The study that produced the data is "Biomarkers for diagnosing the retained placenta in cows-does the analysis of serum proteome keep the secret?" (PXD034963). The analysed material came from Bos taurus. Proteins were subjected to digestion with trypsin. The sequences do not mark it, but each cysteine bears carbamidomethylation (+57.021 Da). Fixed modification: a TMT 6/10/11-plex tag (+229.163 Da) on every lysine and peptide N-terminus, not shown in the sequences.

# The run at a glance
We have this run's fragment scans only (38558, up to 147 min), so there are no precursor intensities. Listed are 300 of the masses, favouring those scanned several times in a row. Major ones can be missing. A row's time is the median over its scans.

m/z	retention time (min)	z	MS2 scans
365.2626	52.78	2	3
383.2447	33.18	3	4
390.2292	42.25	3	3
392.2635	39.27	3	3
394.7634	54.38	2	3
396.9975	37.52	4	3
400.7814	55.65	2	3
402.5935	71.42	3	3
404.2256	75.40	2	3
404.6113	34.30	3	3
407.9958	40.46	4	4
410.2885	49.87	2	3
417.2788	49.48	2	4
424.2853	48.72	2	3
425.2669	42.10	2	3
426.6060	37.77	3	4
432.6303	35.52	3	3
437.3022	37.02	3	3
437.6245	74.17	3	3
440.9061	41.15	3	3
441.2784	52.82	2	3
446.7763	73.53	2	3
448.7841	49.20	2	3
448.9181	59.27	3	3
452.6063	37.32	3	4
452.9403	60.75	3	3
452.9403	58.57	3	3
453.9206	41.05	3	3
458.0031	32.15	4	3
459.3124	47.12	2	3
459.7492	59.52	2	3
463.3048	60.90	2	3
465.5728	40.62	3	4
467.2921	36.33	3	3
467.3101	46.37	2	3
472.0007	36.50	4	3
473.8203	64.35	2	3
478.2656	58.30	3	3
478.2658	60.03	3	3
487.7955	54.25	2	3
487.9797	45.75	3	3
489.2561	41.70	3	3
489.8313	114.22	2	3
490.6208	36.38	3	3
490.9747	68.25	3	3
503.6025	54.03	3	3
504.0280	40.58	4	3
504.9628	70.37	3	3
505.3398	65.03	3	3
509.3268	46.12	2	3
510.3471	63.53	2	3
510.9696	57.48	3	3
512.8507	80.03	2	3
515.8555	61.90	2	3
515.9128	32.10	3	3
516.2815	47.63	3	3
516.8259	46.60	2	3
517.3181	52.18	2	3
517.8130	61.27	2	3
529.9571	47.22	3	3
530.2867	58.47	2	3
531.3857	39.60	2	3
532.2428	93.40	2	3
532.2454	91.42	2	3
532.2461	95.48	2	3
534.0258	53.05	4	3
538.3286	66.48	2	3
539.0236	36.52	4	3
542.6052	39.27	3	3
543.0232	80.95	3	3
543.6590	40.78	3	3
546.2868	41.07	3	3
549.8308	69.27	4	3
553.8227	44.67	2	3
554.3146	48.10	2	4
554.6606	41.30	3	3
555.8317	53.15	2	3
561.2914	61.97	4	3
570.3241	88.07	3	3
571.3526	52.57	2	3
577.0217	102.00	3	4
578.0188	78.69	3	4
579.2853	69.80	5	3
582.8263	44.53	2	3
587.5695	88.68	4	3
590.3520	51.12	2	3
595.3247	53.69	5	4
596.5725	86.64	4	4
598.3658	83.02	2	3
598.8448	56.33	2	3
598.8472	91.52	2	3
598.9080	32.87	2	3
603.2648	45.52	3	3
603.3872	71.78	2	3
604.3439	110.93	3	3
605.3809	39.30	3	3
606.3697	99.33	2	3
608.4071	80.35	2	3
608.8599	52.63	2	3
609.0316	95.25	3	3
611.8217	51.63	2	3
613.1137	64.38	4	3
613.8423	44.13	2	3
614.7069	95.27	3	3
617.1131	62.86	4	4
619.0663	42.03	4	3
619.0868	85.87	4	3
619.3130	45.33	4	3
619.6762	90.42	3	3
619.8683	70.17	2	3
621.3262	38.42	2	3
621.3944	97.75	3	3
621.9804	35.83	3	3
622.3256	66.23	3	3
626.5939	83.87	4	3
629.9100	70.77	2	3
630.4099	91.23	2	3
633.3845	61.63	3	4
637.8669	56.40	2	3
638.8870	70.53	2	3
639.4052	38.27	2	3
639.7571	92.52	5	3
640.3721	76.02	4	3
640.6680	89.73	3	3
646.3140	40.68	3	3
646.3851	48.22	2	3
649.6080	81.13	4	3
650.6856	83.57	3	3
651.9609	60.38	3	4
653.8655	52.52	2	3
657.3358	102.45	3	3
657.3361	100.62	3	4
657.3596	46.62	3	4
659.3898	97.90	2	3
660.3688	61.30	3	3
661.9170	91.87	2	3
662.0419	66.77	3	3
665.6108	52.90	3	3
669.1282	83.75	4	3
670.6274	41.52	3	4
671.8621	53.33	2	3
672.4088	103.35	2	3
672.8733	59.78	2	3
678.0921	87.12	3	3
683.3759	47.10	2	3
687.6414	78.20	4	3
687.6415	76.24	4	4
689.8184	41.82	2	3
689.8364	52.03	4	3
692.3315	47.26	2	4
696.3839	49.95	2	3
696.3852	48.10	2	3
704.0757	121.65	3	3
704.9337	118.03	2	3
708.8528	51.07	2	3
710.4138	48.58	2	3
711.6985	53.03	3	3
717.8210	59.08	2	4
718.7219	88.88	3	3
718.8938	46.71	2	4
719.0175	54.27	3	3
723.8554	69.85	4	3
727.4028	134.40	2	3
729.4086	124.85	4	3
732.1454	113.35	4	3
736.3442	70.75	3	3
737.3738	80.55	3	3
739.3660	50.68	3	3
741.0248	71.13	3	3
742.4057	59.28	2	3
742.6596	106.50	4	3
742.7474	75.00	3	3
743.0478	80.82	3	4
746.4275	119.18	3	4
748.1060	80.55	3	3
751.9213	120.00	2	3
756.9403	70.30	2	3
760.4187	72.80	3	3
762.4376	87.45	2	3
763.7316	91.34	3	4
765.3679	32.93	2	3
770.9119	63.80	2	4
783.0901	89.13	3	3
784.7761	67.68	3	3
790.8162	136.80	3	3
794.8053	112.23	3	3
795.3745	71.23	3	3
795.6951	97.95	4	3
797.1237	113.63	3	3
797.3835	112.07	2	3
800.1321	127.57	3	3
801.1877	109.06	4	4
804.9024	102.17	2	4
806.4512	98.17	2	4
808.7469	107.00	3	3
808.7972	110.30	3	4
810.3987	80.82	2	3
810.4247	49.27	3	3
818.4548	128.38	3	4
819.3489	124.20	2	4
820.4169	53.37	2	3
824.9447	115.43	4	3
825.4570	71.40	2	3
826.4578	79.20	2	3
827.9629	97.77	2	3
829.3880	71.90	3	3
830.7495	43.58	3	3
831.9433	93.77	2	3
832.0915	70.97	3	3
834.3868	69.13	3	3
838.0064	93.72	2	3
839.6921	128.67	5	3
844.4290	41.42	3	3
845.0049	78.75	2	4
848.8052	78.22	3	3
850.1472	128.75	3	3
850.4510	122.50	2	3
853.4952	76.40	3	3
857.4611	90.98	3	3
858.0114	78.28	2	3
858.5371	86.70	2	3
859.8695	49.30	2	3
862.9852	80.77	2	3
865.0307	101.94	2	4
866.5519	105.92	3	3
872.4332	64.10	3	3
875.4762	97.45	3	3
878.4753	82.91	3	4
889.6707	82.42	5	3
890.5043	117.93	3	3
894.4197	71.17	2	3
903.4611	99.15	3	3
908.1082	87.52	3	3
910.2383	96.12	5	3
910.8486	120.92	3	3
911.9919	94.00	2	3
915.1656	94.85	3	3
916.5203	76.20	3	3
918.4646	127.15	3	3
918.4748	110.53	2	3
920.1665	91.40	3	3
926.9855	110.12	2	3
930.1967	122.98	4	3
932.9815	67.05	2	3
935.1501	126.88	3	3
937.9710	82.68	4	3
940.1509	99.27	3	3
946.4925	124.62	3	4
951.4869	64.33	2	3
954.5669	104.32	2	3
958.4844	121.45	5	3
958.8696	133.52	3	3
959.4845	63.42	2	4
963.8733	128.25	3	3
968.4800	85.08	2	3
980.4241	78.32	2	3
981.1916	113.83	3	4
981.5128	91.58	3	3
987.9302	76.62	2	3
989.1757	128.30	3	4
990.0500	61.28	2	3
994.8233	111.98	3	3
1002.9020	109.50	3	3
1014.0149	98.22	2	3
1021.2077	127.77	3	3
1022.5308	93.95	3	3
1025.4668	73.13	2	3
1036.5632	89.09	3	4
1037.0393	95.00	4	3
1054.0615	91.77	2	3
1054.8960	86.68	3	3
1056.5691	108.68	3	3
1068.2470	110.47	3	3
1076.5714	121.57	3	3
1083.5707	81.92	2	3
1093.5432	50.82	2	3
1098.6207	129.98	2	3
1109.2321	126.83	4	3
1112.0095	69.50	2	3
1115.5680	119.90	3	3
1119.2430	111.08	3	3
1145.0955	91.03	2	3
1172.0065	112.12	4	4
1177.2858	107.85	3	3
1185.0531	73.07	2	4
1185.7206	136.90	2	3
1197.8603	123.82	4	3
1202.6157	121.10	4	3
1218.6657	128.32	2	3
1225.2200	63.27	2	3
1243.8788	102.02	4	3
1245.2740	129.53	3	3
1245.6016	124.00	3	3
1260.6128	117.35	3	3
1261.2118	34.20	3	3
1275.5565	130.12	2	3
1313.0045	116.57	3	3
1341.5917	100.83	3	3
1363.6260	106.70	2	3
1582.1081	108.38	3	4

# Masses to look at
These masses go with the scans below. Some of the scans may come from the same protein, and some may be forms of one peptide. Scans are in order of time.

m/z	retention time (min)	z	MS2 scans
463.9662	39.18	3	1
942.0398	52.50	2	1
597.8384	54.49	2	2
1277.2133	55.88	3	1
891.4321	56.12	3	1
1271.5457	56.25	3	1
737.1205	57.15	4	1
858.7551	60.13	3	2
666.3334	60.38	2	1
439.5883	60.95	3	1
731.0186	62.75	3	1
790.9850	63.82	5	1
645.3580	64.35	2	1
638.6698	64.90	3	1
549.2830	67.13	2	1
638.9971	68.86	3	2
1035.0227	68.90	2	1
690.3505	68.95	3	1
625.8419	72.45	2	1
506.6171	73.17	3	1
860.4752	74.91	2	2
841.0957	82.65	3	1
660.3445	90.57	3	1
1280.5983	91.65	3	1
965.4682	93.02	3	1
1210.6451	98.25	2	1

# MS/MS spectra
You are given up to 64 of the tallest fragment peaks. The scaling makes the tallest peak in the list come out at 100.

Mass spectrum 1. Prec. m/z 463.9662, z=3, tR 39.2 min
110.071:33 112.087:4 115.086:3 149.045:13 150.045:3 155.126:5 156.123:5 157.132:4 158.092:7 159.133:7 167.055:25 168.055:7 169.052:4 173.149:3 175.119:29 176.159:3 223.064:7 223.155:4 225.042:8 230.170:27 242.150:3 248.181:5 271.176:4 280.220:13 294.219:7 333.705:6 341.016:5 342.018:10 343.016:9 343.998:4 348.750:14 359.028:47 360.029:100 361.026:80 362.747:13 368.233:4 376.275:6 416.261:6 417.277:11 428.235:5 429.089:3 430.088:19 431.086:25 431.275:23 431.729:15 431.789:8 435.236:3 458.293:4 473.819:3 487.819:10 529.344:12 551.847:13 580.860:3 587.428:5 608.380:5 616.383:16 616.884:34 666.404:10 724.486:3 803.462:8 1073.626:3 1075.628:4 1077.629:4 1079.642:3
Fragment matches: Imm-H at 110.07 | y1 at 175.12 | cleaved tag at 230.17 | b3++ at 431.28 | b5++ at 551.85 | b2++ at 362.75 | y4 at 529.34 | b4++ at 487.82 | y5 at 666.40 | y6 at 803.46 | y1-NH3 at 158.09 | b1++ at 294.22 | y5++ at 333.71 | y3 at 416.26 | b1 at 587.43 | Imm-R-NH3 at 112.09 | precursor-NH3+++ at 458.29 | y2-NH3 at 271.18 | b2 at 724.49
Best match: KHHIQLR
Conf.: 0.99
Source protein: Complement factor H (CFH, Q28085)

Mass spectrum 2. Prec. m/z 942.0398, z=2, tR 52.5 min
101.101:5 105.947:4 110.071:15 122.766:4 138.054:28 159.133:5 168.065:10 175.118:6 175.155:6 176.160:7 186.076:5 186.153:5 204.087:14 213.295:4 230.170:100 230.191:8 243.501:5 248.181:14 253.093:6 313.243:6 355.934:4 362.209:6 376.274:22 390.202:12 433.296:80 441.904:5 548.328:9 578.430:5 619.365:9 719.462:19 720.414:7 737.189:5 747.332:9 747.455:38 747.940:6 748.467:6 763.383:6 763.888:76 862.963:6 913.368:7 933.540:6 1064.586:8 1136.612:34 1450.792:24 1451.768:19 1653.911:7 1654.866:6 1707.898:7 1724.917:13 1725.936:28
Fragment matches: cleaved tag at 230.17 | y2 at 433.30 | b2 at 747.46 | y9 at 1136.61 | b9 at 1450.79 | y1 at 376.27 | a2 at 719.46 | b1 at 390.20 | y4 at 619.37 | y3 at 548.33 | b5 at 1064.59 | y5 at 720.41 | precursor-NH3++ at 933.54 | a1 at 362.21
Best match: CKPGYVTADGK
Conf.: 0.99
Source protein: Complement factor H (CFH, Q28085)

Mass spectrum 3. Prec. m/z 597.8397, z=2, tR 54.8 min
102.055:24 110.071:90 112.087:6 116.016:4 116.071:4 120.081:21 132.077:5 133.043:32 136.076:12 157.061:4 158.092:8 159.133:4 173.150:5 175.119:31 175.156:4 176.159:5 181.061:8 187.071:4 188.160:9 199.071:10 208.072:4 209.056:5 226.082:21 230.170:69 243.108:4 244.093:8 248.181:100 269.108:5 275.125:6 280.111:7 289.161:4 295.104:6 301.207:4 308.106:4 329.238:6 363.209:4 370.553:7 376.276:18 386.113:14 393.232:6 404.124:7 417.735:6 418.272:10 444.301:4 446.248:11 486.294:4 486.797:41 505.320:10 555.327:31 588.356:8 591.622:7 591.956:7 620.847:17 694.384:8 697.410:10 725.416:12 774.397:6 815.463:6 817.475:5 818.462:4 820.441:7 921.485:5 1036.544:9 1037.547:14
Fragment matches: cleaved tag at 230.17 | y1 at 175.12 | Imm-E at 102.06 | Imm-Y at 136.08 | y1-NH3 at 158.09 | b5 at 820.44 | b1 at 393.23 | Imm-R-NH3 at 112.09 | b6 at 921.49
Best match: YLQGETVR
Conf.: 0.90
Source protein: Complement factor H (CFH, Q28085)

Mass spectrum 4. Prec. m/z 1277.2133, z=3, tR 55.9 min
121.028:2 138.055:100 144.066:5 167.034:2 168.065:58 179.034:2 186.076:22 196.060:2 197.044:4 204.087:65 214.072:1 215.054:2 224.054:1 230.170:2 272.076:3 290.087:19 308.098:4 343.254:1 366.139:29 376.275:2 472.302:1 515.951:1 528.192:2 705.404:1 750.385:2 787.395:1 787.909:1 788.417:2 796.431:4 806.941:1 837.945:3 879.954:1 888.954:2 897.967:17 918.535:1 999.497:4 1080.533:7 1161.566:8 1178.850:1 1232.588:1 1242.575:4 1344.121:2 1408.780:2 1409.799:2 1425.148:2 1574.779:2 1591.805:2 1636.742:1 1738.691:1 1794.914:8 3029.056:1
Fragment matches: oxonium HexNAc fragment at 138.06 | oxonium HexNAc at 204.09 | oxonium HexNAc-2H2O at 168.07 | oxonium HexHexNAc at 366.14 | oxonium HexNAc-H2O at 186.08 | oxonium NeuGc-H2O at 290.09 | Y1++ at 897.97 | Y1 at 1794.91 | Y4++ at 1161.57 | Y3++ at 1080.53 | oxonium HexNAc fragment at 144.07 | Y0++ at 796.43 | Y2++ at 999.50 | Y5++ at 1242.58 | oxonium NeuGc at 308.10 | cleaved tag at 230.17 | b4 at 750.39 | oxonium Hex2HexNAc at 528.19 | y1 at 376.28 | y4 at 705.40 | y8-NH3 at 1232.59 | b1 at 343.25 | b2 at 472.30
Best match: IEYDHNTN(HexNAc4Hex5NeuGc2)K at M+1
Conf.: 0.90
Source protein: Complement factor H (CFH, Q28085)

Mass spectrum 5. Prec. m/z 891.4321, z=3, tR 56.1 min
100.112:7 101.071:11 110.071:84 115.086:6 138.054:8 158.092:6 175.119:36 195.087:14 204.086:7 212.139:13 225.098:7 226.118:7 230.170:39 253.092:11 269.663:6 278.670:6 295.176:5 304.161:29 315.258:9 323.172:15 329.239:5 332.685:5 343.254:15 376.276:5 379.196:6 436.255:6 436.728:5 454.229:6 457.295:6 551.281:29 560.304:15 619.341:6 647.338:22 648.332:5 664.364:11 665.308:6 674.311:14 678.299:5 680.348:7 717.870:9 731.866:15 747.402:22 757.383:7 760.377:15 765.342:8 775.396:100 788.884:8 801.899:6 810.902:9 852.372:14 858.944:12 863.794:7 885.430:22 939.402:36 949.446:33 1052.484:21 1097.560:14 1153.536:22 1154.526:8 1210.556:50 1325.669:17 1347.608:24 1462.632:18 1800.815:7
Fragment matches: b5 at 775.40 | Imm-H at 110.07 | y12 at 1210.56 | cleaved tag at 230.17 | y9 at 939.40 | y1 at 175.12 | y18++ at 949.45 | y2 at 304.16 | internal-PPQID at 551.28 | y13 at 1347.61 | b4 at 647.34 | y11 at 1153.54 | a5 at 747.40 | precursor-H2O+++ at 885.43 | y10 at 1052.48 | y14 at 1462.63 | b10 at 1325.67 | b12++ at 760.38 | internal-QPP at 323.17 | b11++ at 731.87 | b3 at 560.30 | b1 at 343.25 | y13++ at 674.31 | internal-HG at 195.09 | b8 at 1097.56 | y8 at 852.37 | internal-DH at 253.09 | Imm-Q at 101.07 | b13++ at 810.90 | a1 at 315.26 | y7 at 765.34 | b5-H2O at 757.38 | internal-DH-CO at 225.10 | internal-QP at 226.12 | y17 at 1800.82 | internal-PQID at 454.23 | y1-NH3 at 158.09 | b13-H2O++ at 801.90 | internal-PPQI at 436.26 | y13-H2O++ at 665.31 | a4 at 619.34 | y6 at 678.30
Best match: IGCSQPPQIDHGTISSSSSAEER
Conf.: 0.99
Source protein: Complement factor H (CFH, Q28085)

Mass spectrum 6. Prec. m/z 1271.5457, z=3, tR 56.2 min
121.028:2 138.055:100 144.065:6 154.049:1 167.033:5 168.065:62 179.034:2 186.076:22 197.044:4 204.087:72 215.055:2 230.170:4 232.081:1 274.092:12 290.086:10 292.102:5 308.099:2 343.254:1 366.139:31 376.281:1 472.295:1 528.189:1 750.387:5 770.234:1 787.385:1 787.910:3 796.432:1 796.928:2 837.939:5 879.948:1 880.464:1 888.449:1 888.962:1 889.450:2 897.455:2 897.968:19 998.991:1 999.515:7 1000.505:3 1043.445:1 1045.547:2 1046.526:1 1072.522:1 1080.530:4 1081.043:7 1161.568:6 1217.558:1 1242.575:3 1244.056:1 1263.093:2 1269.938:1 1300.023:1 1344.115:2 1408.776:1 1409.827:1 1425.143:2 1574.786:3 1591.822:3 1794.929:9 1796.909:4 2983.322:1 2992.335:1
Fragment matches: oxonium HexNAc fragment at 138.06 | oxonium HexNAc at 204.09 | oxonium HexNAc-2H2O at 168.07 | oxonium HexHexNAc at 366.14 | oxonium HexNAc-H2O at 186.08 | Y1++ at 897.97 | oxonium NeuAc-H2O at 274.09 | oxonium NeuGc-H2O at 290.09 | Y1 at 1794.93 | Y2++ at 999.52 | Y4++ at 1161.57 | oxonium HexNAc fragment at 144.07 | b4 at 750.39 | oxonium NeuAc at 292.10 | Y3++ at 1080.53 | cleaved tag at 230.17 | Y5++ at 1242.58 | Y0 at 1591.82 | oxonium NeuGc at 308.10 | Y0++ isotope at 796.93 | oxonium Hex2HexNAc at 528.19 | y1 at 376.28 | b1 at 343.25 | Y0++ at 796.43 | b2 at 472.30
Best match: IEYDHNTN(HexNAc4Hex5NeuAc1NeuGc1)K
Conf.: 0.90
Source protein: Complement factor H (CFH, Q28085)

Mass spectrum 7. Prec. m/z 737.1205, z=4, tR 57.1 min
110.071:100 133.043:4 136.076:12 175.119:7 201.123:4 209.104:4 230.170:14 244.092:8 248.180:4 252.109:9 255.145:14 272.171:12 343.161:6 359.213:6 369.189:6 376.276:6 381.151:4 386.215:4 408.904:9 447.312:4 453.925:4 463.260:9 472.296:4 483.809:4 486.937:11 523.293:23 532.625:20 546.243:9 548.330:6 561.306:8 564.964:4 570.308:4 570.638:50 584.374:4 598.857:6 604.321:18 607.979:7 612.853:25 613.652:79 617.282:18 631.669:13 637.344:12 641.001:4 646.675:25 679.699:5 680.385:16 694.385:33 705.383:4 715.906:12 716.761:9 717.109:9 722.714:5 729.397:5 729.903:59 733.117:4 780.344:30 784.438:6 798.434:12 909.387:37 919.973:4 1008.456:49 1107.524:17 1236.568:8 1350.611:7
Fragment matches: Imm-H at 110.07 | b11+++ at 613.65 | b8++ at 729.90 | b10+++ at 570.64 | y8 at 1008.46 | y7 at 909.39 | b7++ at 694.39 | y6 at 780.34 | b6++ at 612.85 | b12+++ at 646.68 | b9+++ at 532.63 | y5 at 617.28 | y9 at 1107.52 | cleaved tag at 230.17 | y2-NH3 at 255.15 | Imm-Y at 136.08 | y2 at 272.17 | b9++ at 798.43 | b8+++ at 486.94 | y4 at 546.24 | b6+++ at 408.90 | b7+++ at 463.26 | internal-HN at 252.11 | internal-NE at 244.09 | y10 at 1236.57 | y1 at 175.12 | y11 at 1350.61 | b1 at 359.21 | internal-NEV at 343.16 | y3-NH3 at 369.19 | b5++ at 548.33 | b14+++ at 722.71 | b13+++ at 679.70 | internal-HNE at 381.15 | y3 at 386.22 | b2 at 472.30 | b11++ at 919.97 | b4++ at 483.81 | internal-AH at 209.10 | Imm-C(cam) at 133.04
Best match: EIHKEEYAHNEVVEYACNPR
Conf.: 0.99
Source protein: Complement factor H (CFH, Q28085)

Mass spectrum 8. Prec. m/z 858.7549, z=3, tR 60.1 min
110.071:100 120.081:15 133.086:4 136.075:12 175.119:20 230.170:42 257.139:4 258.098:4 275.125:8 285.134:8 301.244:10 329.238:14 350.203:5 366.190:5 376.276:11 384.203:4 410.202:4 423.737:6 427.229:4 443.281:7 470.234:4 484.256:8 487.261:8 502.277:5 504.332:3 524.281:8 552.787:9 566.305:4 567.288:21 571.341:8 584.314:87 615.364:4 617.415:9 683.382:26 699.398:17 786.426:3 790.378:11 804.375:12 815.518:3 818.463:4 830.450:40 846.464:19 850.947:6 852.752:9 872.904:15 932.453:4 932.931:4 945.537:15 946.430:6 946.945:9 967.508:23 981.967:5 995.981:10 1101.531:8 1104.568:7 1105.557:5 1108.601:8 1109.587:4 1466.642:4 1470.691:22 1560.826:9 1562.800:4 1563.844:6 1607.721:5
Fragment matches: Imm-H at 110.07 | y5 at 584.31 | cleaved tag at 230.17 | y7 at 830.45 | y6 at 683.38 | y8 at 967.51 | b10 at 1470.69 | y5-NH3 at 567.29 | y1 at 175.12 | b5 at 846.46 | b4 at 699.40 | Imm-F at 120.08 | b6 at 945.54 | b12++ at 872.90 | b1 at 329.24 | Imm-Y at 136.08 | b11++ at 804.38 | b14++ at 995.98 | a1 at 301.24 | precursor-H2O+++ at 852.75 | y9++ at 552.79 | internal-HH at 275.13 | internal-HF at 285.13 | b3 at 571.34 | y4 at 487.26 | b7 at 1108.60 | y8++ at 484.26 | y9 at 1104.57 | b2 at 443.28 | b13++ at 946.43 | internal-HF-CO at 257.14 | y4-NH3 at 470.23 | internal-HFV at 384.20 | internal-PPSQ at 410.20 | y5-H2O at 566.31
Best match: VNQQFVYSCDHHFVPPSQR
Conf.: 0.99
Source protein: Complement factor H (CFH, Q28085)

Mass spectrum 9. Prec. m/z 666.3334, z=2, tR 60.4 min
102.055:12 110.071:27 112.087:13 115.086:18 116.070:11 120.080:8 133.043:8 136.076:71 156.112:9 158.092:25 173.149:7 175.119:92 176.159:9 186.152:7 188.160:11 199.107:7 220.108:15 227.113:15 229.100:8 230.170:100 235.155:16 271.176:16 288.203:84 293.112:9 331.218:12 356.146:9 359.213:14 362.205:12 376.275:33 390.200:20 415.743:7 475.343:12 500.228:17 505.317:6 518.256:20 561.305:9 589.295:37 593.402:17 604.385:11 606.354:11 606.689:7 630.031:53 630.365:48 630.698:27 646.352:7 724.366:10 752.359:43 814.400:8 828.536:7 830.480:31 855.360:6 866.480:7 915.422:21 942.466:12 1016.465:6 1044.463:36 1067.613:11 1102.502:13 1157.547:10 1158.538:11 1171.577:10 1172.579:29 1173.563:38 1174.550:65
Fragment matches: cleaved tag at 230.17 | y1 at 175.12 | y2 at 288.20 | Imm-Y at 136.08 | b4 at 752.36 | b3 at 589.30 | b6 at 1044.46 | y1-NH3 at 158.09 | b5 at 915.42 | b2 at 518.26 | b1 at 390.20 | y2-NH3 at 271.18 | Imm-R-NH3 at 112.09 | a1 at 362.21 | y7 at 942.47 | Imm-E at 102.06 | a4 at 724.37 | b7 at 1157.55 | a3 at 561.31 | y6 at 814.40 | Imm-C(cam) at 133.04 | a6 at 1016.47
Best match: CQAYYELR
Conf.: 0.99
Source protein: Complement factor H (CFH, Q28085)

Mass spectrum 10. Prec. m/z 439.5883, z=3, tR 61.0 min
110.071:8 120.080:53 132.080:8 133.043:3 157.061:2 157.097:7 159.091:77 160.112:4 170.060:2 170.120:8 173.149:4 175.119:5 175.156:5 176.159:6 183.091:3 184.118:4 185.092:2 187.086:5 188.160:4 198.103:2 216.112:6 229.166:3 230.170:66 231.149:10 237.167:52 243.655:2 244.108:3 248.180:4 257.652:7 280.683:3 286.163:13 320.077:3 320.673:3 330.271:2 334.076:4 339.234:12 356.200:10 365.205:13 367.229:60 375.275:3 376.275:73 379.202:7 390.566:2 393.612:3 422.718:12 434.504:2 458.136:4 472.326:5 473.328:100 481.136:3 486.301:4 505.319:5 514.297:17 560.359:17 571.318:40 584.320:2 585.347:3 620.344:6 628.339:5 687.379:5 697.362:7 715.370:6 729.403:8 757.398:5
Fragment matches: y2 at 473.33 | Imm-W at 159.09 | y1 at 376.28 | cleaved tag at 230.17 | b1 at 367.23 | Imm-F at 120.08 | y2++ at 237.17 | b3 at 571.32 | b2 at 514.30 | y3 at 560.36 | b3++ at 286.16 | b5++ at 422.72 | a1 at 339.23 | a4 at 729.40 | Imm-H at 110.07 | internal-SP-CO at 157.10 | b2++ at 257.65 | b4++ at 379.20 | internal-GW-CO at 216.11 | b4 at 757.40 | a2 at 486.30 | b1++ at 184.12 | internal-GW at 244.11 | y3++ at 280.68 | internal-SP at 185.09
Best match: HFGWSPK
Conf.: 0.95
Source protein: Complement factor H (CFH, Q28085)

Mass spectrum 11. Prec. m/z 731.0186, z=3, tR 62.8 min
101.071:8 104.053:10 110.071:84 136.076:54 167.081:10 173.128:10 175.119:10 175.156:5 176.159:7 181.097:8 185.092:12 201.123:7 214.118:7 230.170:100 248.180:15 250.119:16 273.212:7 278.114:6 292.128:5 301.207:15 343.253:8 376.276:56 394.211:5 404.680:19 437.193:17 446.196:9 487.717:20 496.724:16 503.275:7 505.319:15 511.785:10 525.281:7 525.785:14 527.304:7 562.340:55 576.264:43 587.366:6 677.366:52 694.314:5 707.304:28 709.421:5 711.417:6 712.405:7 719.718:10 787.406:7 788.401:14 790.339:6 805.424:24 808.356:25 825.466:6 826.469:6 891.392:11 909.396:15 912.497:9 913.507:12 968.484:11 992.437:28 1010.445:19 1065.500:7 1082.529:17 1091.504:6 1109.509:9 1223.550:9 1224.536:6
Fragment matches: cleaved tag at 230.17 | y1 at 376.28 | y3 at 562.34 | Imm-Y at 136.08 | y4 at 677.37 | b3 at 576.26 | b7-H2O at 992.44 | b4 at 707.30 | b5 at 808.36 | y5 at 805.42 | b7 at 1010.45 | y7 at 1082.53 | internal-NY-CO at 250.12 | y2 at 505.32 | b1 at 301.21 | b6 at 909.40 | y5-NH3 at 788.40 | b6-H2O at 891.39 | y6 at 968.48 | Imm-M at 104.05 | internal-TV-CO at 173.13 | b8 at 1109.51 | b9 at 1223.55 | Imm-Q at 101.07 | y7-NH3 at 1065.50 | internal-TV at 201.12 | a1 at 273.21 | y5-H2O at 787.41 | internal-VN at 214.12 | b5-H2O at 790.34 | b8-H2O at 1091.50 | internal-NY at 278.11 | y5-H2O++ at 394.21 | internal-YQ at 292.13
Best match: ACDMTTTVNYQDGEK
Conf.: 0.99
Source protein: Complement factor H (CFH, Q28085)

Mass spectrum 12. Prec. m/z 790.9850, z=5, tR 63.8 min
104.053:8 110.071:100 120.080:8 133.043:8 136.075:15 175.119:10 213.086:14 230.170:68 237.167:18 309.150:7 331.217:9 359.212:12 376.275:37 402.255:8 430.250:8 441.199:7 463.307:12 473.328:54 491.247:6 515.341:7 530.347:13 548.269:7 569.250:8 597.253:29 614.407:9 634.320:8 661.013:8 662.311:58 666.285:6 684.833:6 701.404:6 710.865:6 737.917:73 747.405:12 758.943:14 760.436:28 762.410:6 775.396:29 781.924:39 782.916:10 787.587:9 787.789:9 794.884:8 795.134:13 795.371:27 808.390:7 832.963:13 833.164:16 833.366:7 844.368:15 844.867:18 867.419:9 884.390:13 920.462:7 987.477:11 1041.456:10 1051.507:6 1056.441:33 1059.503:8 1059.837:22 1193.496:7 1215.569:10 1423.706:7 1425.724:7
Fragment matches: Imm-H at 110.07 | cleaved tag at 230.17 | b4 at 662.31 | y9 at 1056.44 | y10++ at 597.25 | b5 at 775.40 | y26+++ isotope at 1059.84 | y14++ isotope at 844.87 | y14++ at 844.37 | Imm-Y at 136.08 | y7 at 884.39 | a5 at 747.41 | b7 at 987.48 | y1 at 175.12 | b1 at 331.22 | Imm-C(cam) at 133.04 | Imm-F at 120.08 | y26+++ at 1059.50 | y4 at 569.25 | b14+++ at 661.01 | a4 at 634.32 | b3 at 548.27 | y10 at 1193.50 | internal-PDLD at 441.20 | b2 at 491.25
Best match: TCGNIPDLDHGDVKPSVPPYHHGDSVEFSCR
Conf.: 0.90
Source protein: Complement factor H (CFH, Q28085)

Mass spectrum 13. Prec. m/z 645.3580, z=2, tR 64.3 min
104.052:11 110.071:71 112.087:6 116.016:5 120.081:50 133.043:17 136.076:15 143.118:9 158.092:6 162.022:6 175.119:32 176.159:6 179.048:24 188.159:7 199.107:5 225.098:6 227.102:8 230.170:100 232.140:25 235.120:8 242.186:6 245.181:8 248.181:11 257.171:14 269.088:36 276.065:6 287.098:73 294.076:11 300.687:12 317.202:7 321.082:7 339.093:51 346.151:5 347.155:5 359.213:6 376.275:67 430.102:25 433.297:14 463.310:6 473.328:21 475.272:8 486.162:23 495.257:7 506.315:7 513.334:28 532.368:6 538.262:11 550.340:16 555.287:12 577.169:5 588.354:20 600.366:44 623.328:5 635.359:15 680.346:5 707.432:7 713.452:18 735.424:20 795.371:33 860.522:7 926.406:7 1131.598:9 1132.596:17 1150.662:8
Fragment matches: cleaved tag at 230.17 | Imm-F at 120.08 | y1 at 175.12 | y2 at 232.14 | b5 at 735.42 | b4 at 588.35 | y5 at 555.29 | y5-NH3 at 538.26 | b3 at 475.27 | a5 at 707.43 | Imm-R-NH3 at 112.09 | y1-NH3 at 158.09
Best match: GSTLFPPEGR
Conf.: 0.98
Source protein: Complement factor H (CFH, Q28085)

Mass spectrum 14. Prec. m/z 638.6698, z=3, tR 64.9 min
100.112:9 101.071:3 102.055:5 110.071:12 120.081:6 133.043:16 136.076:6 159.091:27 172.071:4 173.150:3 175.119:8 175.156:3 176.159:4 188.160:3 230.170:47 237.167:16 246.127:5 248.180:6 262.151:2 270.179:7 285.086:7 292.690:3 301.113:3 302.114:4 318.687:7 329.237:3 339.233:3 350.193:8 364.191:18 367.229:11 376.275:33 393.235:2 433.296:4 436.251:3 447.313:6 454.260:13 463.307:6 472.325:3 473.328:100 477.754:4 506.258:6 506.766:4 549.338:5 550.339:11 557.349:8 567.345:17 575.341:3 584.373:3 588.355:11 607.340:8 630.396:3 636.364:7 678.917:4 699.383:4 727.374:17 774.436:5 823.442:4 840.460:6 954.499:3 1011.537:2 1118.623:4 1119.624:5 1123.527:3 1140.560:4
Fragment matches: y2 at 473.33 | cleaved tag at 230.17 | y1 at 376.28 | Imm-W at 159.09 | b4++ at 364.19 | b4 at 727.37 | b3 at 567.35 | Imm-C(cam) at 133.04 | y2++ at 237.17 | b2 at 454.26 | Imm-H at 110.07 | y3 at 588.36 | b1 at 367.23 | b5 at 840.46 | y4 at 774.44 | b3-H2O at 549.34 | Imm-E at 102.06 | internal-WD at 302.11 | b8 at 1140.56 | internal-NG at 172.07 | b6++ at 477.75 | a4 at 699.38 | internal-NGE at 301.11 | b2-H2O at 436.25 | b6 at 954.50 | a1 at 339.23
Best match: HSICINGEWDPK
Conf.: 0.99
Source protein: Complement factor H (CFH, Q28085)

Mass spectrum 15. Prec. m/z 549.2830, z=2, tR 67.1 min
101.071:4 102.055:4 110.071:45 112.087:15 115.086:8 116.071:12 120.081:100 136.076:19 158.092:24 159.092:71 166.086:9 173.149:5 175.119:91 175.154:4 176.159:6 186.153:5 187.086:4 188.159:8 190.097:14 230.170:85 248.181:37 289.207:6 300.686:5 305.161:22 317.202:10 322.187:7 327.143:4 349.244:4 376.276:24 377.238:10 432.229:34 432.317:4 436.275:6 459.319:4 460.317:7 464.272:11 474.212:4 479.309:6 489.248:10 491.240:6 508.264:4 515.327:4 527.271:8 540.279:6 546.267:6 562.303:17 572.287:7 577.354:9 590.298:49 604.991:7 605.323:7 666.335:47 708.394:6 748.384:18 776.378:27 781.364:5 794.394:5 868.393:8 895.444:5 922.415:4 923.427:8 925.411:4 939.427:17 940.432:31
Fragment matches: Imm-F at 120.08 | y1 at 175.12 | cleaved tag at 230.17 | Imm-W at 159.09 | b4 at 590.30 | y5 at 666.34 | b2 at 432.23 | b5 at 776.38 | y1-NH3 at 158.09 | y4++ at 305.16 | a5 at 748.38 | a4 at 562.30 | Imm-R-NH3 at 112.09 | b3 at 489.25 | b1 at 317.20 | y2 at 322.19 | b4-H2O at 572.29 | a1 at 289.21 | precursor-H2O++ at 540.28 | y3-NH3 at 491.24 | y6 at 781.36 | y3 at 508.26
Best match: SDGTWFR
Conf.: 0.99
Source protein: Complement factor H (CFH, Q28085)

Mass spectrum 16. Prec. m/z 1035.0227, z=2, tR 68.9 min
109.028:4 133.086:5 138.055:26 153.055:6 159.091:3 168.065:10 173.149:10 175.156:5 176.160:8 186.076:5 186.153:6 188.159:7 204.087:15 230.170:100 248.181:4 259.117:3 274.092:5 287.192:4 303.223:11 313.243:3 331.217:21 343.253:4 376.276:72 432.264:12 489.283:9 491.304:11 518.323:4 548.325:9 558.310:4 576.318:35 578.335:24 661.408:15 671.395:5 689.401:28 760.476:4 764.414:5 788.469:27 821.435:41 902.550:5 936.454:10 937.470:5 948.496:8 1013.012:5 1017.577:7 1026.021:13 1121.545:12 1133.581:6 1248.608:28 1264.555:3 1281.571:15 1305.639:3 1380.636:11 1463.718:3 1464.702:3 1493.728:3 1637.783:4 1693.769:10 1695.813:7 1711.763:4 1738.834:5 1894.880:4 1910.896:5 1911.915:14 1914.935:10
Fragment matches: cleaved tag at 230.17 | y1 at 376.28 | y5 at 821.44 | b4 at 576.32 | b5 at 689.40 | b10 at 1248.61 | b6 at 788.47 | y3 at 578.34 | b1 at 331.22 | a5 at 661.41 | y9 at 1281.57 | precursor-H2O++ at 1026.02 | y8 at 1121.55 | b2 at 432.26 | y10 at 1380.64 | a1 at 303.22 | y2 at 491.30 | b14 at 1693.77 | y6 at 936.45 | a4 at 548.33 | b3 at 489.28 | b7 at 948.50 | b9 at 1133.58 | b5-H2O at 671.40 | y4 at 764.41 | y14 at 1738.83 | a6 at 760.48 | b4-H2O at 558.31 | y13 at 1637.78 | b11 at 1305.64 | y9-NH3 at 1264.56 | y11 at 1493.73 | Imm-W at 159.09
Best match: TTGSIVCGQDGWSDK
Conf.: 0.99
Source protein: Complement factor H (CFH, Q28085)

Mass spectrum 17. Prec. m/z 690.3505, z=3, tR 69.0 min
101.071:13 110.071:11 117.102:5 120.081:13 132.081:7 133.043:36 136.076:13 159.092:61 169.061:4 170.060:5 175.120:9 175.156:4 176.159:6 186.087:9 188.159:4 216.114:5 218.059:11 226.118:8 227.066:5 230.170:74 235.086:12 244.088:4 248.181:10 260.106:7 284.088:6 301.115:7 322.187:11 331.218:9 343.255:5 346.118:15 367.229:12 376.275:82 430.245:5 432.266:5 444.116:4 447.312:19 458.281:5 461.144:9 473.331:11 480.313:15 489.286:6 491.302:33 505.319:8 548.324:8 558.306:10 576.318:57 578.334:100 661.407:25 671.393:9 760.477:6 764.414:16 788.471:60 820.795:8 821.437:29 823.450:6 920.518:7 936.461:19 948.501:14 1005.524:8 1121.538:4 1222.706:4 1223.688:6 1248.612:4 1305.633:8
Same neutral mass as scan 16, in a different charge state and at about the same time. The peaks in common include scan 16's b11, y1, y2, y3, y4, y5, y6 and y8.
Fragment matches: y3 at 578.33 | y1 at 376.28 | cleaved tag at 230.17 | Imm-W at 159.09 | b6 at 788.47 | b4 at 576.32 | Imm-C(cam) at 133.04 | y2 at 491.30 | y5 at 821.44 | y6 at 936.46 | y4 at 764.41 | internal-CGQ at 346.12 | b7 at 948.50 | Imm-Q at 101.07 | internal-CG at 218.06 | b4-H2O at 558.31 | b1 at 331.22 | internal-CGQD at 461.14 | internal-GQ at 186.09 | b5-H2O at 671.39 | b11 at 1305.63 | b8 at 1005.52 | a4 at 548.32 | internal-VC at 260.11 | internal-GQD at 301.12 | b3 at 489.29 | a6 at 760.48 | b2 at 432.27 | y8 at 1121.54 | b10 at 1248.61
Best match: TTGSIVCGQDGWSDK
Conf.: 0.99
Source protein: Complement factor H (CFH, Q28085)

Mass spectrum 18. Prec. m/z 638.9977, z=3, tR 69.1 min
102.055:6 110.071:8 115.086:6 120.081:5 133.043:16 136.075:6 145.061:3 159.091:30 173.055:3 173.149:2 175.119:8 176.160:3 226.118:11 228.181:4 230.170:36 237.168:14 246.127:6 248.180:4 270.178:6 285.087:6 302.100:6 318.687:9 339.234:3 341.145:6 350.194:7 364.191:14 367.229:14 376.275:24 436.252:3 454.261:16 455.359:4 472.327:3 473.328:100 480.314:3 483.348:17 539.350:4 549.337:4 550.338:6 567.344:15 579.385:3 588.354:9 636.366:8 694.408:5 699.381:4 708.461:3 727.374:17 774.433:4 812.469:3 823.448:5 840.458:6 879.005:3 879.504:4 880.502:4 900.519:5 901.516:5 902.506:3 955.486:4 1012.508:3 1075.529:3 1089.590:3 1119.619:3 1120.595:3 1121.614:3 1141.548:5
Compared with scan 14, the neutral mass is about 0.98 Da heavier. The peaks in common include that scan's b4, b4++, b5, y1, y2, y2++, y3 and y4. Shifted by that mass: that scan's b6 to 955.49, b8 to 1141.55.
Fragment matches: y2 at 473.33 | cleaved tag at 230.17 | Imm-W at 159.09 | y1 at 376.28 | b4 at 727.37 | b2 at 454.26 | Imm-C(cam) at 133.04 | b3 at 567.34 | b4++ at 364.19 | y2++ at 237.17 | b1 at 367.23 | y3 at 588.35 | Imm-H at 110.07 | Imm-E at 102.06 | b5 at 840.46 | internal-N(deam)GE at 302.10 | b8 at 1141.55 | y4 at 774.43 | a4 at 699.38 | b3-H2O at 549.34 | b6 at 955.49 | a3 at 539.35 | b7 at 1012.51 | internal-N(deam)G at 173.06 | a5 at 812.47 | internal-N(deam)G-CO at 145.06 | y7 at 1075.53 | b2-H2O at 436.25 | a1 at 339.23
Best match: HSICIN(deam)GEWDPK
Conf.: 0.99
Source protein: Complement factor H (CFH, Q28085)

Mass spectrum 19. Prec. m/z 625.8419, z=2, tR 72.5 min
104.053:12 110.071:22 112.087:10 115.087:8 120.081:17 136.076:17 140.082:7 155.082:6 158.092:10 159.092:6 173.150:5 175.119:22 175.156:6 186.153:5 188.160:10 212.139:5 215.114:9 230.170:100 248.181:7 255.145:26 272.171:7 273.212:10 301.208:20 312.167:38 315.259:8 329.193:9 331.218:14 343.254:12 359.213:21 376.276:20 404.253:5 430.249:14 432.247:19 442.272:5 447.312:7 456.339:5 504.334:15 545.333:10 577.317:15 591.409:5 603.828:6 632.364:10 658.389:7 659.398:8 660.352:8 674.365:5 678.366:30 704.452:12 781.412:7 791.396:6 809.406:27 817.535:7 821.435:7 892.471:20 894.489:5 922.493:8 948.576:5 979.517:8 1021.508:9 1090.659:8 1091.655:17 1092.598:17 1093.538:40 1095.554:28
Fragment matches: cleaved tag at 230.17 | y3-NH3 at 312.17 | b4 at 678.37 | b5 at 809.41 | y2-NH3 at 255.15 | y1 at 175.12 | b1 at 359.21 | y8 at 892.47 | Imm-F at 120.08 | b3 at 577.32 | a1 at 331.22 | b2 at 430.25 | Imm-M at 104.05 | y1-NH3 at 158.09 | Imm-R-NH3 at 112.09 | y3 at 329.19 | b4-H2O at 660.35 | b7 at 979.52 | b6 at 922.49 | y2 at 272.17 | y7 at 821.44 | a5 at 781.41 | b5-H2O at 791.40 | a6 at 894.49 | y6 at 674.37 | y4 at 442.27
Best match: EAFTMIGPR
Conf.: 0.99
Source protein: Complement factor H (CFH, Q28085)

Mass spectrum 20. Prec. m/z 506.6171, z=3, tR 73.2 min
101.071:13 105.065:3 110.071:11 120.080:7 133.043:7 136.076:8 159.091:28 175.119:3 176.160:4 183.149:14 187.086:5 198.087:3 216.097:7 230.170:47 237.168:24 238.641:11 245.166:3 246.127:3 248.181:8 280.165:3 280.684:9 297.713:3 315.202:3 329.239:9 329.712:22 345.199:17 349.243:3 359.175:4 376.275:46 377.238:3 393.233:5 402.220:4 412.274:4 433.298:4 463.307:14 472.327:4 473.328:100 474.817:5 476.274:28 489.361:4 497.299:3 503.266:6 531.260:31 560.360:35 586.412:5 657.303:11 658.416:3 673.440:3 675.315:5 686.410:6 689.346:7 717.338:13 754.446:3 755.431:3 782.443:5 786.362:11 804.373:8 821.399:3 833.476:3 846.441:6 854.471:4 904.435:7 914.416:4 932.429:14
Fragment matches: y2 at 473.33 | cleaved tag at 230.17 | y1 at 376.28 | b3 at 531.26 | Imm-W at 159.09 | y2++ at 237.17 | b1 at 345.20 | b6 at 932.43 | Imm-Q at 101.07 | b4 at 717.34 | b5-H2O at 786.36 | b5 at 804.37 | internal-SQ at 216.10 | a6 at 904.44 | a4 at 689.35 | a3 at 503.27 | y3 at 586.41 | b2 at 402.22 | b6-H2O at 914.42 | internal-SQ-H2O at 198.09
Best match: N(deam)GEWSQLPK
Conf.: 0.99
Source protein: Complement factor H (CFH, Q28085)

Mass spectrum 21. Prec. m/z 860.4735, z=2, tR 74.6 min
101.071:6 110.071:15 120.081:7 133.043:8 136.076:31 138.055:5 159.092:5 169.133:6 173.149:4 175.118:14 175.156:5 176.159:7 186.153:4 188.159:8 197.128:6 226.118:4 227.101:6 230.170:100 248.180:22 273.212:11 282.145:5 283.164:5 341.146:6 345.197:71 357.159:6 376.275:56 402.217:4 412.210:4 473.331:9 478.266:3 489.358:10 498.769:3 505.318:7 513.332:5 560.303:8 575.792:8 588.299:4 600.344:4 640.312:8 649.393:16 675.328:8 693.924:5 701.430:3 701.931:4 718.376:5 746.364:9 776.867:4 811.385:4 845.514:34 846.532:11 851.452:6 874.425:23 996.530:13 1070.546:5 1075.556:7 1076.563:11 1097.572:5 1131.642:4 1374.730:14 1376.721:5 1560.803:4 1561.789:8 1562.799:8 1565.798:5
Fragment matches: cleaved tag at 230.17 | b1 at 345.20 | y1 at 376.28 | y5 at 845.51 | b6 at 874.43 | y3 at 649.39 | y10 at 1374.73 | y2 at 489.36 | b5 at 746.36 | b4 at 675.33 | Imm-C(cam) at 133.04 | a3 at 560.30 | Imm-Q at 101.07 | precursor-NH3++ at 851.45 | internal-PVC at 357.16 | b8 at 1070.55 | Imm-W at 159.09 | a5 at 718.38 | y8 at 1131.64 | b3 at 588.30 | b2 at 402.22
Best match: N(deam)GWSAQPVCIK at M+1
Conf.: 0.90
Source protein: Complement factor H (CFH, Q28085)

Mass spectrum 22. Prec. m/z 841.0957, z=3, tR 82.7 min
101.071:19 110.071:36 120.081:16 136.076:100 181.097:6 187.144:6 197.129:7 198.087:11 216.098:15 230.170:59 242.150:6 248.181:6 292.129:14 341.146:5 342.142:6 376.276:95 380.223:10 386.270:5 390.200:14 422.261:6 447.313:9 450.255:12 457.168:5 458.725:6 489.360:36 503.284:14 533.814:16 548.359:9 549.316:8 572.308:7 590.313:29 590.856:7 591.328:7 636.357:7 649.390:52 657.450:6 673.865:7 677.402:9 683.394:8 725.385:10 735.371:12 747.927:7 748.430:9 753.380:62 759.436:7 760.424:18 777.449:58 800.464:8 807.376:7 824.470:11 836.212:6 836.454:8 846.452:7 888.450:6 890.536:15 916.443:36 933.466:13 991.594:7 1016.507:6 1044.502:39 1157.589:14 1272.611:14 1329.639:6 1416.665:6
Fragment matches: Imm-Y at 136.08 | y1 at 376.28 | b4 at 753.38 | cleaved tag at 230.17 | y4 at 777.45 | y3 at 649.39 | b6 at 1044.50 | b5 at 916.44 | y2 at 489.36 | b3 at 590.31 | Imm-Q at 101.07 | y4-NH3 at 760.42 | y5 at 890.54 | internal-NT at 216.10 | b8 at 1272.61 | b7 at 1157.59 | b2 at 503.28 | internal-YQ at 292.13 | b1 at 390.20 | b4-H2O at 735.37 | internal-NT-H2O at 198.09 | a4 at 725.39 | b3-H2O at 572.31 | y4-H2O at 759.44 | internal-QL at 242.15 | a6 at 1016.51 | a5 at 888.45 | b10 at 1416.67 | b9 at 1329.64
Best match: CLSYYQLDGSNTIQCIK
Conf.: 0.99
Source protein: Complement factor H (CFH, Q28085)

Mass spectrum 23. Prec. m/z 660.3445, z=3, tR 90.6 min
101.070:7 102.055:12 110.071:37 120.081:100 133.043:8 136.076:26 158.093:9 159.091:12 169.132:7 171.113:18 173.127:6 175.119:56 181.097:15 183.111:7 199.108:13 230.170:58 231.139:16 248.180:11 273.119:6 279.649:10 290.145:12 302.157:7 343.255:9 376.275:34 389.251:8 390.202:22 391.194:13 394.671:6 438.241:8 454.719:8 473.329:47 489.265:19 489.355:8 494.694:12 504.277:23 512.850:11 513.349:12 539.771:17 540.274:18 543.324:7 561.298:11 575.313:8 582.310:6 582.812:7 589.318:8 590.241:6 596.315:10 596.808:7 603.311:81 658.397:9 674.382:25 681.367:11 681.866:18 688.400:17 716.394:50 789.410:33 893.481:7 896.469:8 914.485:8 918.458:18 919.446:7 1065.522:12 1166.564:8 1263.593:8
Fragment matches: Imm-F at 120.08 | b3 at 603.31 | cleaved tag at 230.17 | y1 at 175.12 | b4 at 716.39 | y7 at 789.41 | y6 at 674.38 | y4 at 504.28 | b1 at 390.20 | b2 at 489.27 | internal-AV at 171.11 | y8 at 918.46 | a4 at 688.40 | internal-PT-H2O at 181.10 | internal-PT at 199.11 | y3 at 391.19 | y9 at 1065.52 | y2 at 290.15 | Imm-E at 102.06 | y1-NH3 at 158.09 | Imm-C(cam) at 133.04 | y10 at 1166.56 | b6 at 914.49 | a3 at 575.31 | internal-PTFED at 590.24 | y2-NH3 at 273.12
Best match: CVNLPTFEDAVLTDR
Conf.: 0.99
Source protein: Complement factor H (CFH, Q28085)

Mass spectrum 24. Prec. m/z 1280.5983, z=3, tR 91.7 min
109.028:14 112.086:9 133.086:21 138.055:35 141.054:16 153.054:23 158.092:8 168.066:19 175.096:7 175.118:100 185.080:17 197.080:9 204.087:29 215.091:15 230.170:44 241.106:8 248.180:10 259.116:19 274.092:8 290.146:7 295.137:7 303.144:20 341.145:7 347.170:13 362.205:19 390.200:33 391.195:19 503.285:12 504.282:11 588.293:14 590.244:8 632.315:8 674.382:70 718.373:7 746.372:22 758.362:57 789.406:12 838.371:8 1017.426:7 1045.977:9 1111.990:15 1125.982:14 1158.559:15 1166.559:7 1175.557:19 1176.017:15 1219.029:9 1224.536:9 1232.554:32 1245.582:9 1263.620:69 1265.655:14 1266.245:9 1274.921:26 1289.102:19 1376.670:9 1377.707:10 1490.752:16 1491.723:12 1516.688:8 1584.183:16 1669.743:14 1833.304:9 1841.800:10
Against scan 23, the neutral mass is about 1860.76 Da heavier. Recurring here: that scan's b1, y1, y2, y3, y4, y6, y7 and y10.
Fragment matches: y1 at 175.12 | y6 at 674.38 | y11 at 1263.62 | b11++ at 758.36 | cleaved tag at 230.17 | b1 at 390.20 | b19++ at 1232.55 | precursor-NH3+++ at 1274.92 | b5 at 746.37 | b20++ at 1289.10 | a1 at 362.21 | y3 at 391.20 | y13 at 1490.75 | b8-NH3 at 1158.56 | b8++ at 588.29 | b17++ at 1125.98 | y7 at 789.41 | b2 at 503.29 | y4 at 504.28 | b16++ at 1045.98 | Imm-R-NH3 at 112.09 | internal-PTFED at 590.24 | b12++ at 838.37 | y11++ at 632.32 | y1-NH3 at 158.09 | y2 at 290.15 | y10 at 1166.56 | a5 at 718.37 | internal-PQD at 341.15
Best match: CLGGEWSRPQDCISTNCVNLPTFEDAVLTDR
Conf.: 0.90
Source protein: Complement factor H (CFH, Q28085)

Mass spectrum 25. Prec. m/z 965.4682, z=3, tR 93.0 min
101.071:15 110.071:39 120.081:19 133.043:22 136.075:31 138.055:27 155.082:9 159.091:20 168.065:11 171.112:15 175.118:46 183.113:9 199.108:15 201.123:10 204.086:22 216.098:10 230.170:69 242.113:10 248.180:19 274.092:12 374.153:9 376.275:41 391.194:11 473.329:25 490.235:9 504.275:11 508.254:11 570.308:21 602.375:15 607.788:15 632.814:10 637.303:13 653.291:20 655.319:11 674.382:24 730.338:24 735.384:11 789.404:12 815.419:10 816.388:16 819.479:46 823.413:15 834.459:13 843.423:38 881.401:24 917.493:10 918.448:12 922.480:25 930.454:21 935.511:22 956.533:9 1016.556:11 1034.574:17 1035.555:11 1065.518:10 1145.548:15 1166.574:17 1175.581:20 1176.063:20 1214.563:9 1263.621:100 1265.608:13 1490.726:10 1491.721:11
Against scan 23, the neutral mass is about 915.37 Da heavier. Recurring here: scan 23's y1, y3, y4, y6, y7, y8, y9 and y10.
Fragment matches: y11 at 1263.62 | cleaved tag at 230.17 | y1 at 175.12 | b5 at 843.42 | b4 at 730.34 | y6 at 674.38 | Imm-C(cam) at 133.04 | b6 at 930.45 | b3 at 570.31 | Imm-F at 120.08 | y10 at 1166.57 | b8 at 1145.55 | Imm-Q at 101.07 | y7 at 789.40 | y8 at 918.45 | y3 at 391.19 | y4 at 504.28 | y9 at 1065.52
Best match: PQDCISTNCVNLPTFEDAVLTDR
Conf.: 0.99
Source protein: Complement factor H (CFH, Q28085)

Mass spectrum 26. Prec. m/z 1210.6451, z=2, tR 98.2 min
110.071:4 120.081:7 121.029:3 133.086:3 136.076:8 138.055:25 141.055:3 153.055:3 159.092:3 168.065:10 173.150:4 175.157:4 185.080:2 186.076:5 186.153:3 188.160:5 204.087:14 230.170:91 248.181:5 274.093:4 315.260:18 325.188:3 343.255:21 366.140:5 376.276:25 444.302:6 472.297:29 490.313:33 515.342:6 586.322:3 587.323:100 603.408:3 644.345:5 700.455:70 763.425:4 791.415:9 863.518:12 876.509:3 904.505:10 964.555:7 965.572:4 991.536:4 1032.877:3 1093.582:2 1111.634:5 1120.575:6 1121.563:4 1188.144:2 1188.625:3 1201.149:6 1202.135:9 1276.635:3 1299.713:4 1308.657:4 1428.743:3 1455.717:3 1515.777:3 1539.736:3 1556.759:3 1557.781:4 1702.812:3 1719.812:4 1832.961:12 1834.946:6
Fragment matches: b3 at 587.32 | cleaved tag at 230.17 | y4 at 700.46 | y2 at 490.31 | b2 at 472.30 | y1 at 376.28 | b1 at 343.26 | a1 at 315.26 | y5 at 863.52 | y14 at 1832.96 | b6 at 904.51 | b5 at 791.42 | Imm-Y at 136.08 | Imm-F at 120.08 | y6 at 964.56 | a2 at 444.30 | b8 at 1120.58 | precursor-H2O++ at 1201.15 | b4 at 644.35 | y7 at 1111.63 | b13 at 1719.81 | b7 at 991.54 | y9 at 1299.71 | b10 at 1308.66 | y11 at 1515.78 | b12 at 1556.76 | b11 at 1455.72 | y10 at 1428.74 | y3 at 603.41 | internal-PLN at 325.19 | b13-NH3 at 1702.81 | b12-NH3 at 1539.74
Best match: IEN(deam)GFLSESTFTYPLNK at M+1
Conf.: 0.90
Source protein: Complement factor H (CFH, Q28085)

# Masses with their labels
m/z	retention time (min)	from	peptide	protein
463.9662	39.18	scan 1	KHHIQLR	CFH
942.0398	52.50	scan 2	CKPGYVTADGK	CFH
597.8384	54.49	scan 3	YLQGETVR	CFH
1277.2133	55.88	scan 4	IEYDHNTN(HexNAc4Hex5NeuGc2)K at M+1	CFH
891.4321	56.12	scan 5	IGCSQPPQIDHGTISSSSSAEER	CFH
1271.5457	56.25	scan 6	IEYDHNTN(HexNAc4Hex5NeuAc1NeuGc1)K	CFH
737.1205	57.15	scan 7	EIHKEEYAHNEVVEYACNPR	CFH
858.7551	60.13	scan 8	VNQQFVYSCDHHFVPPSQR	CFH
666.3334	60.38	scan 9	CQAYYELR	CFH
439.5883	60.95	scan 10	HFGWSPK	CFH
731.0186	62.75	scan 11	ACDMTTTVNYQDGEK	CFH
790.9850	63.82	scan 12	TCGNIPDLDHGDVKPSVPPYHHGDSVEFSCR	CFH
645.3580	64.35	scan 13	GSTLFPPEGR	CFH
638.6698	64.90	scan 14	HSICINGEWDPK	CFH
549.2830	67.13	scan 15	SDGTWFR	CFH
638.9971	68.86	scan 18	HSICIN(deam)GEWDPK	CFH
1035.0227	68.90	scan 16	TTGSIVCGQDGWSDK	CFH
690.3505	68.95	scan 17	TTGSIVCGQDGWSDK	CFH
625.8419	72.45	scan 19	EAFTMIGPR	CFH
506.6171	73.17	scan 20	N(deam)GEWSQLPK	CFH
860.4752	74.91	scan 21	N(deam)GWSAQPVCIK at M+1	CFH
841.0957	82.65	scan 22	CLSYYQLDGSNTIQCIK	CFH
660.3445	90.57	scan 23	CVNLPTFEDAVLTDR	CFH
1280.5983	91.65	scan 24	CLGGEWSRPQDCISTNCVNLPTFEDAVLTDR	CFH
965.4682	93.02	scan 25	PQDCISTNCVNLPTFEDAVLTDR	CFH
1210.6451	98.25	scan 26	IEN(deam)GFLSESTFTYPLNK at M+1	CFH

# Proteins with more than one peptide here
- Scans 1, 2, 3, 4, 5, 6, 7, 8, 9, 10, 11, 12, 13, 14, 15, 16, 17, 18, 19, 20, 21, 22, 23, 24, 25 and 26: 23 peptides of Complement factor H (CFH, Q28085). These scans cover residues 347-365, 404-411, 453-469, 475-485, 495-505, 519-525, 545-559, 611-617, 642-661, 689-728, 754-763, 768-776, 788-799, 820-834, 868-890, 981-1011, 1026-1042, 1145-1152, 1161-1169 and 1183-1189 of its 1236 residues.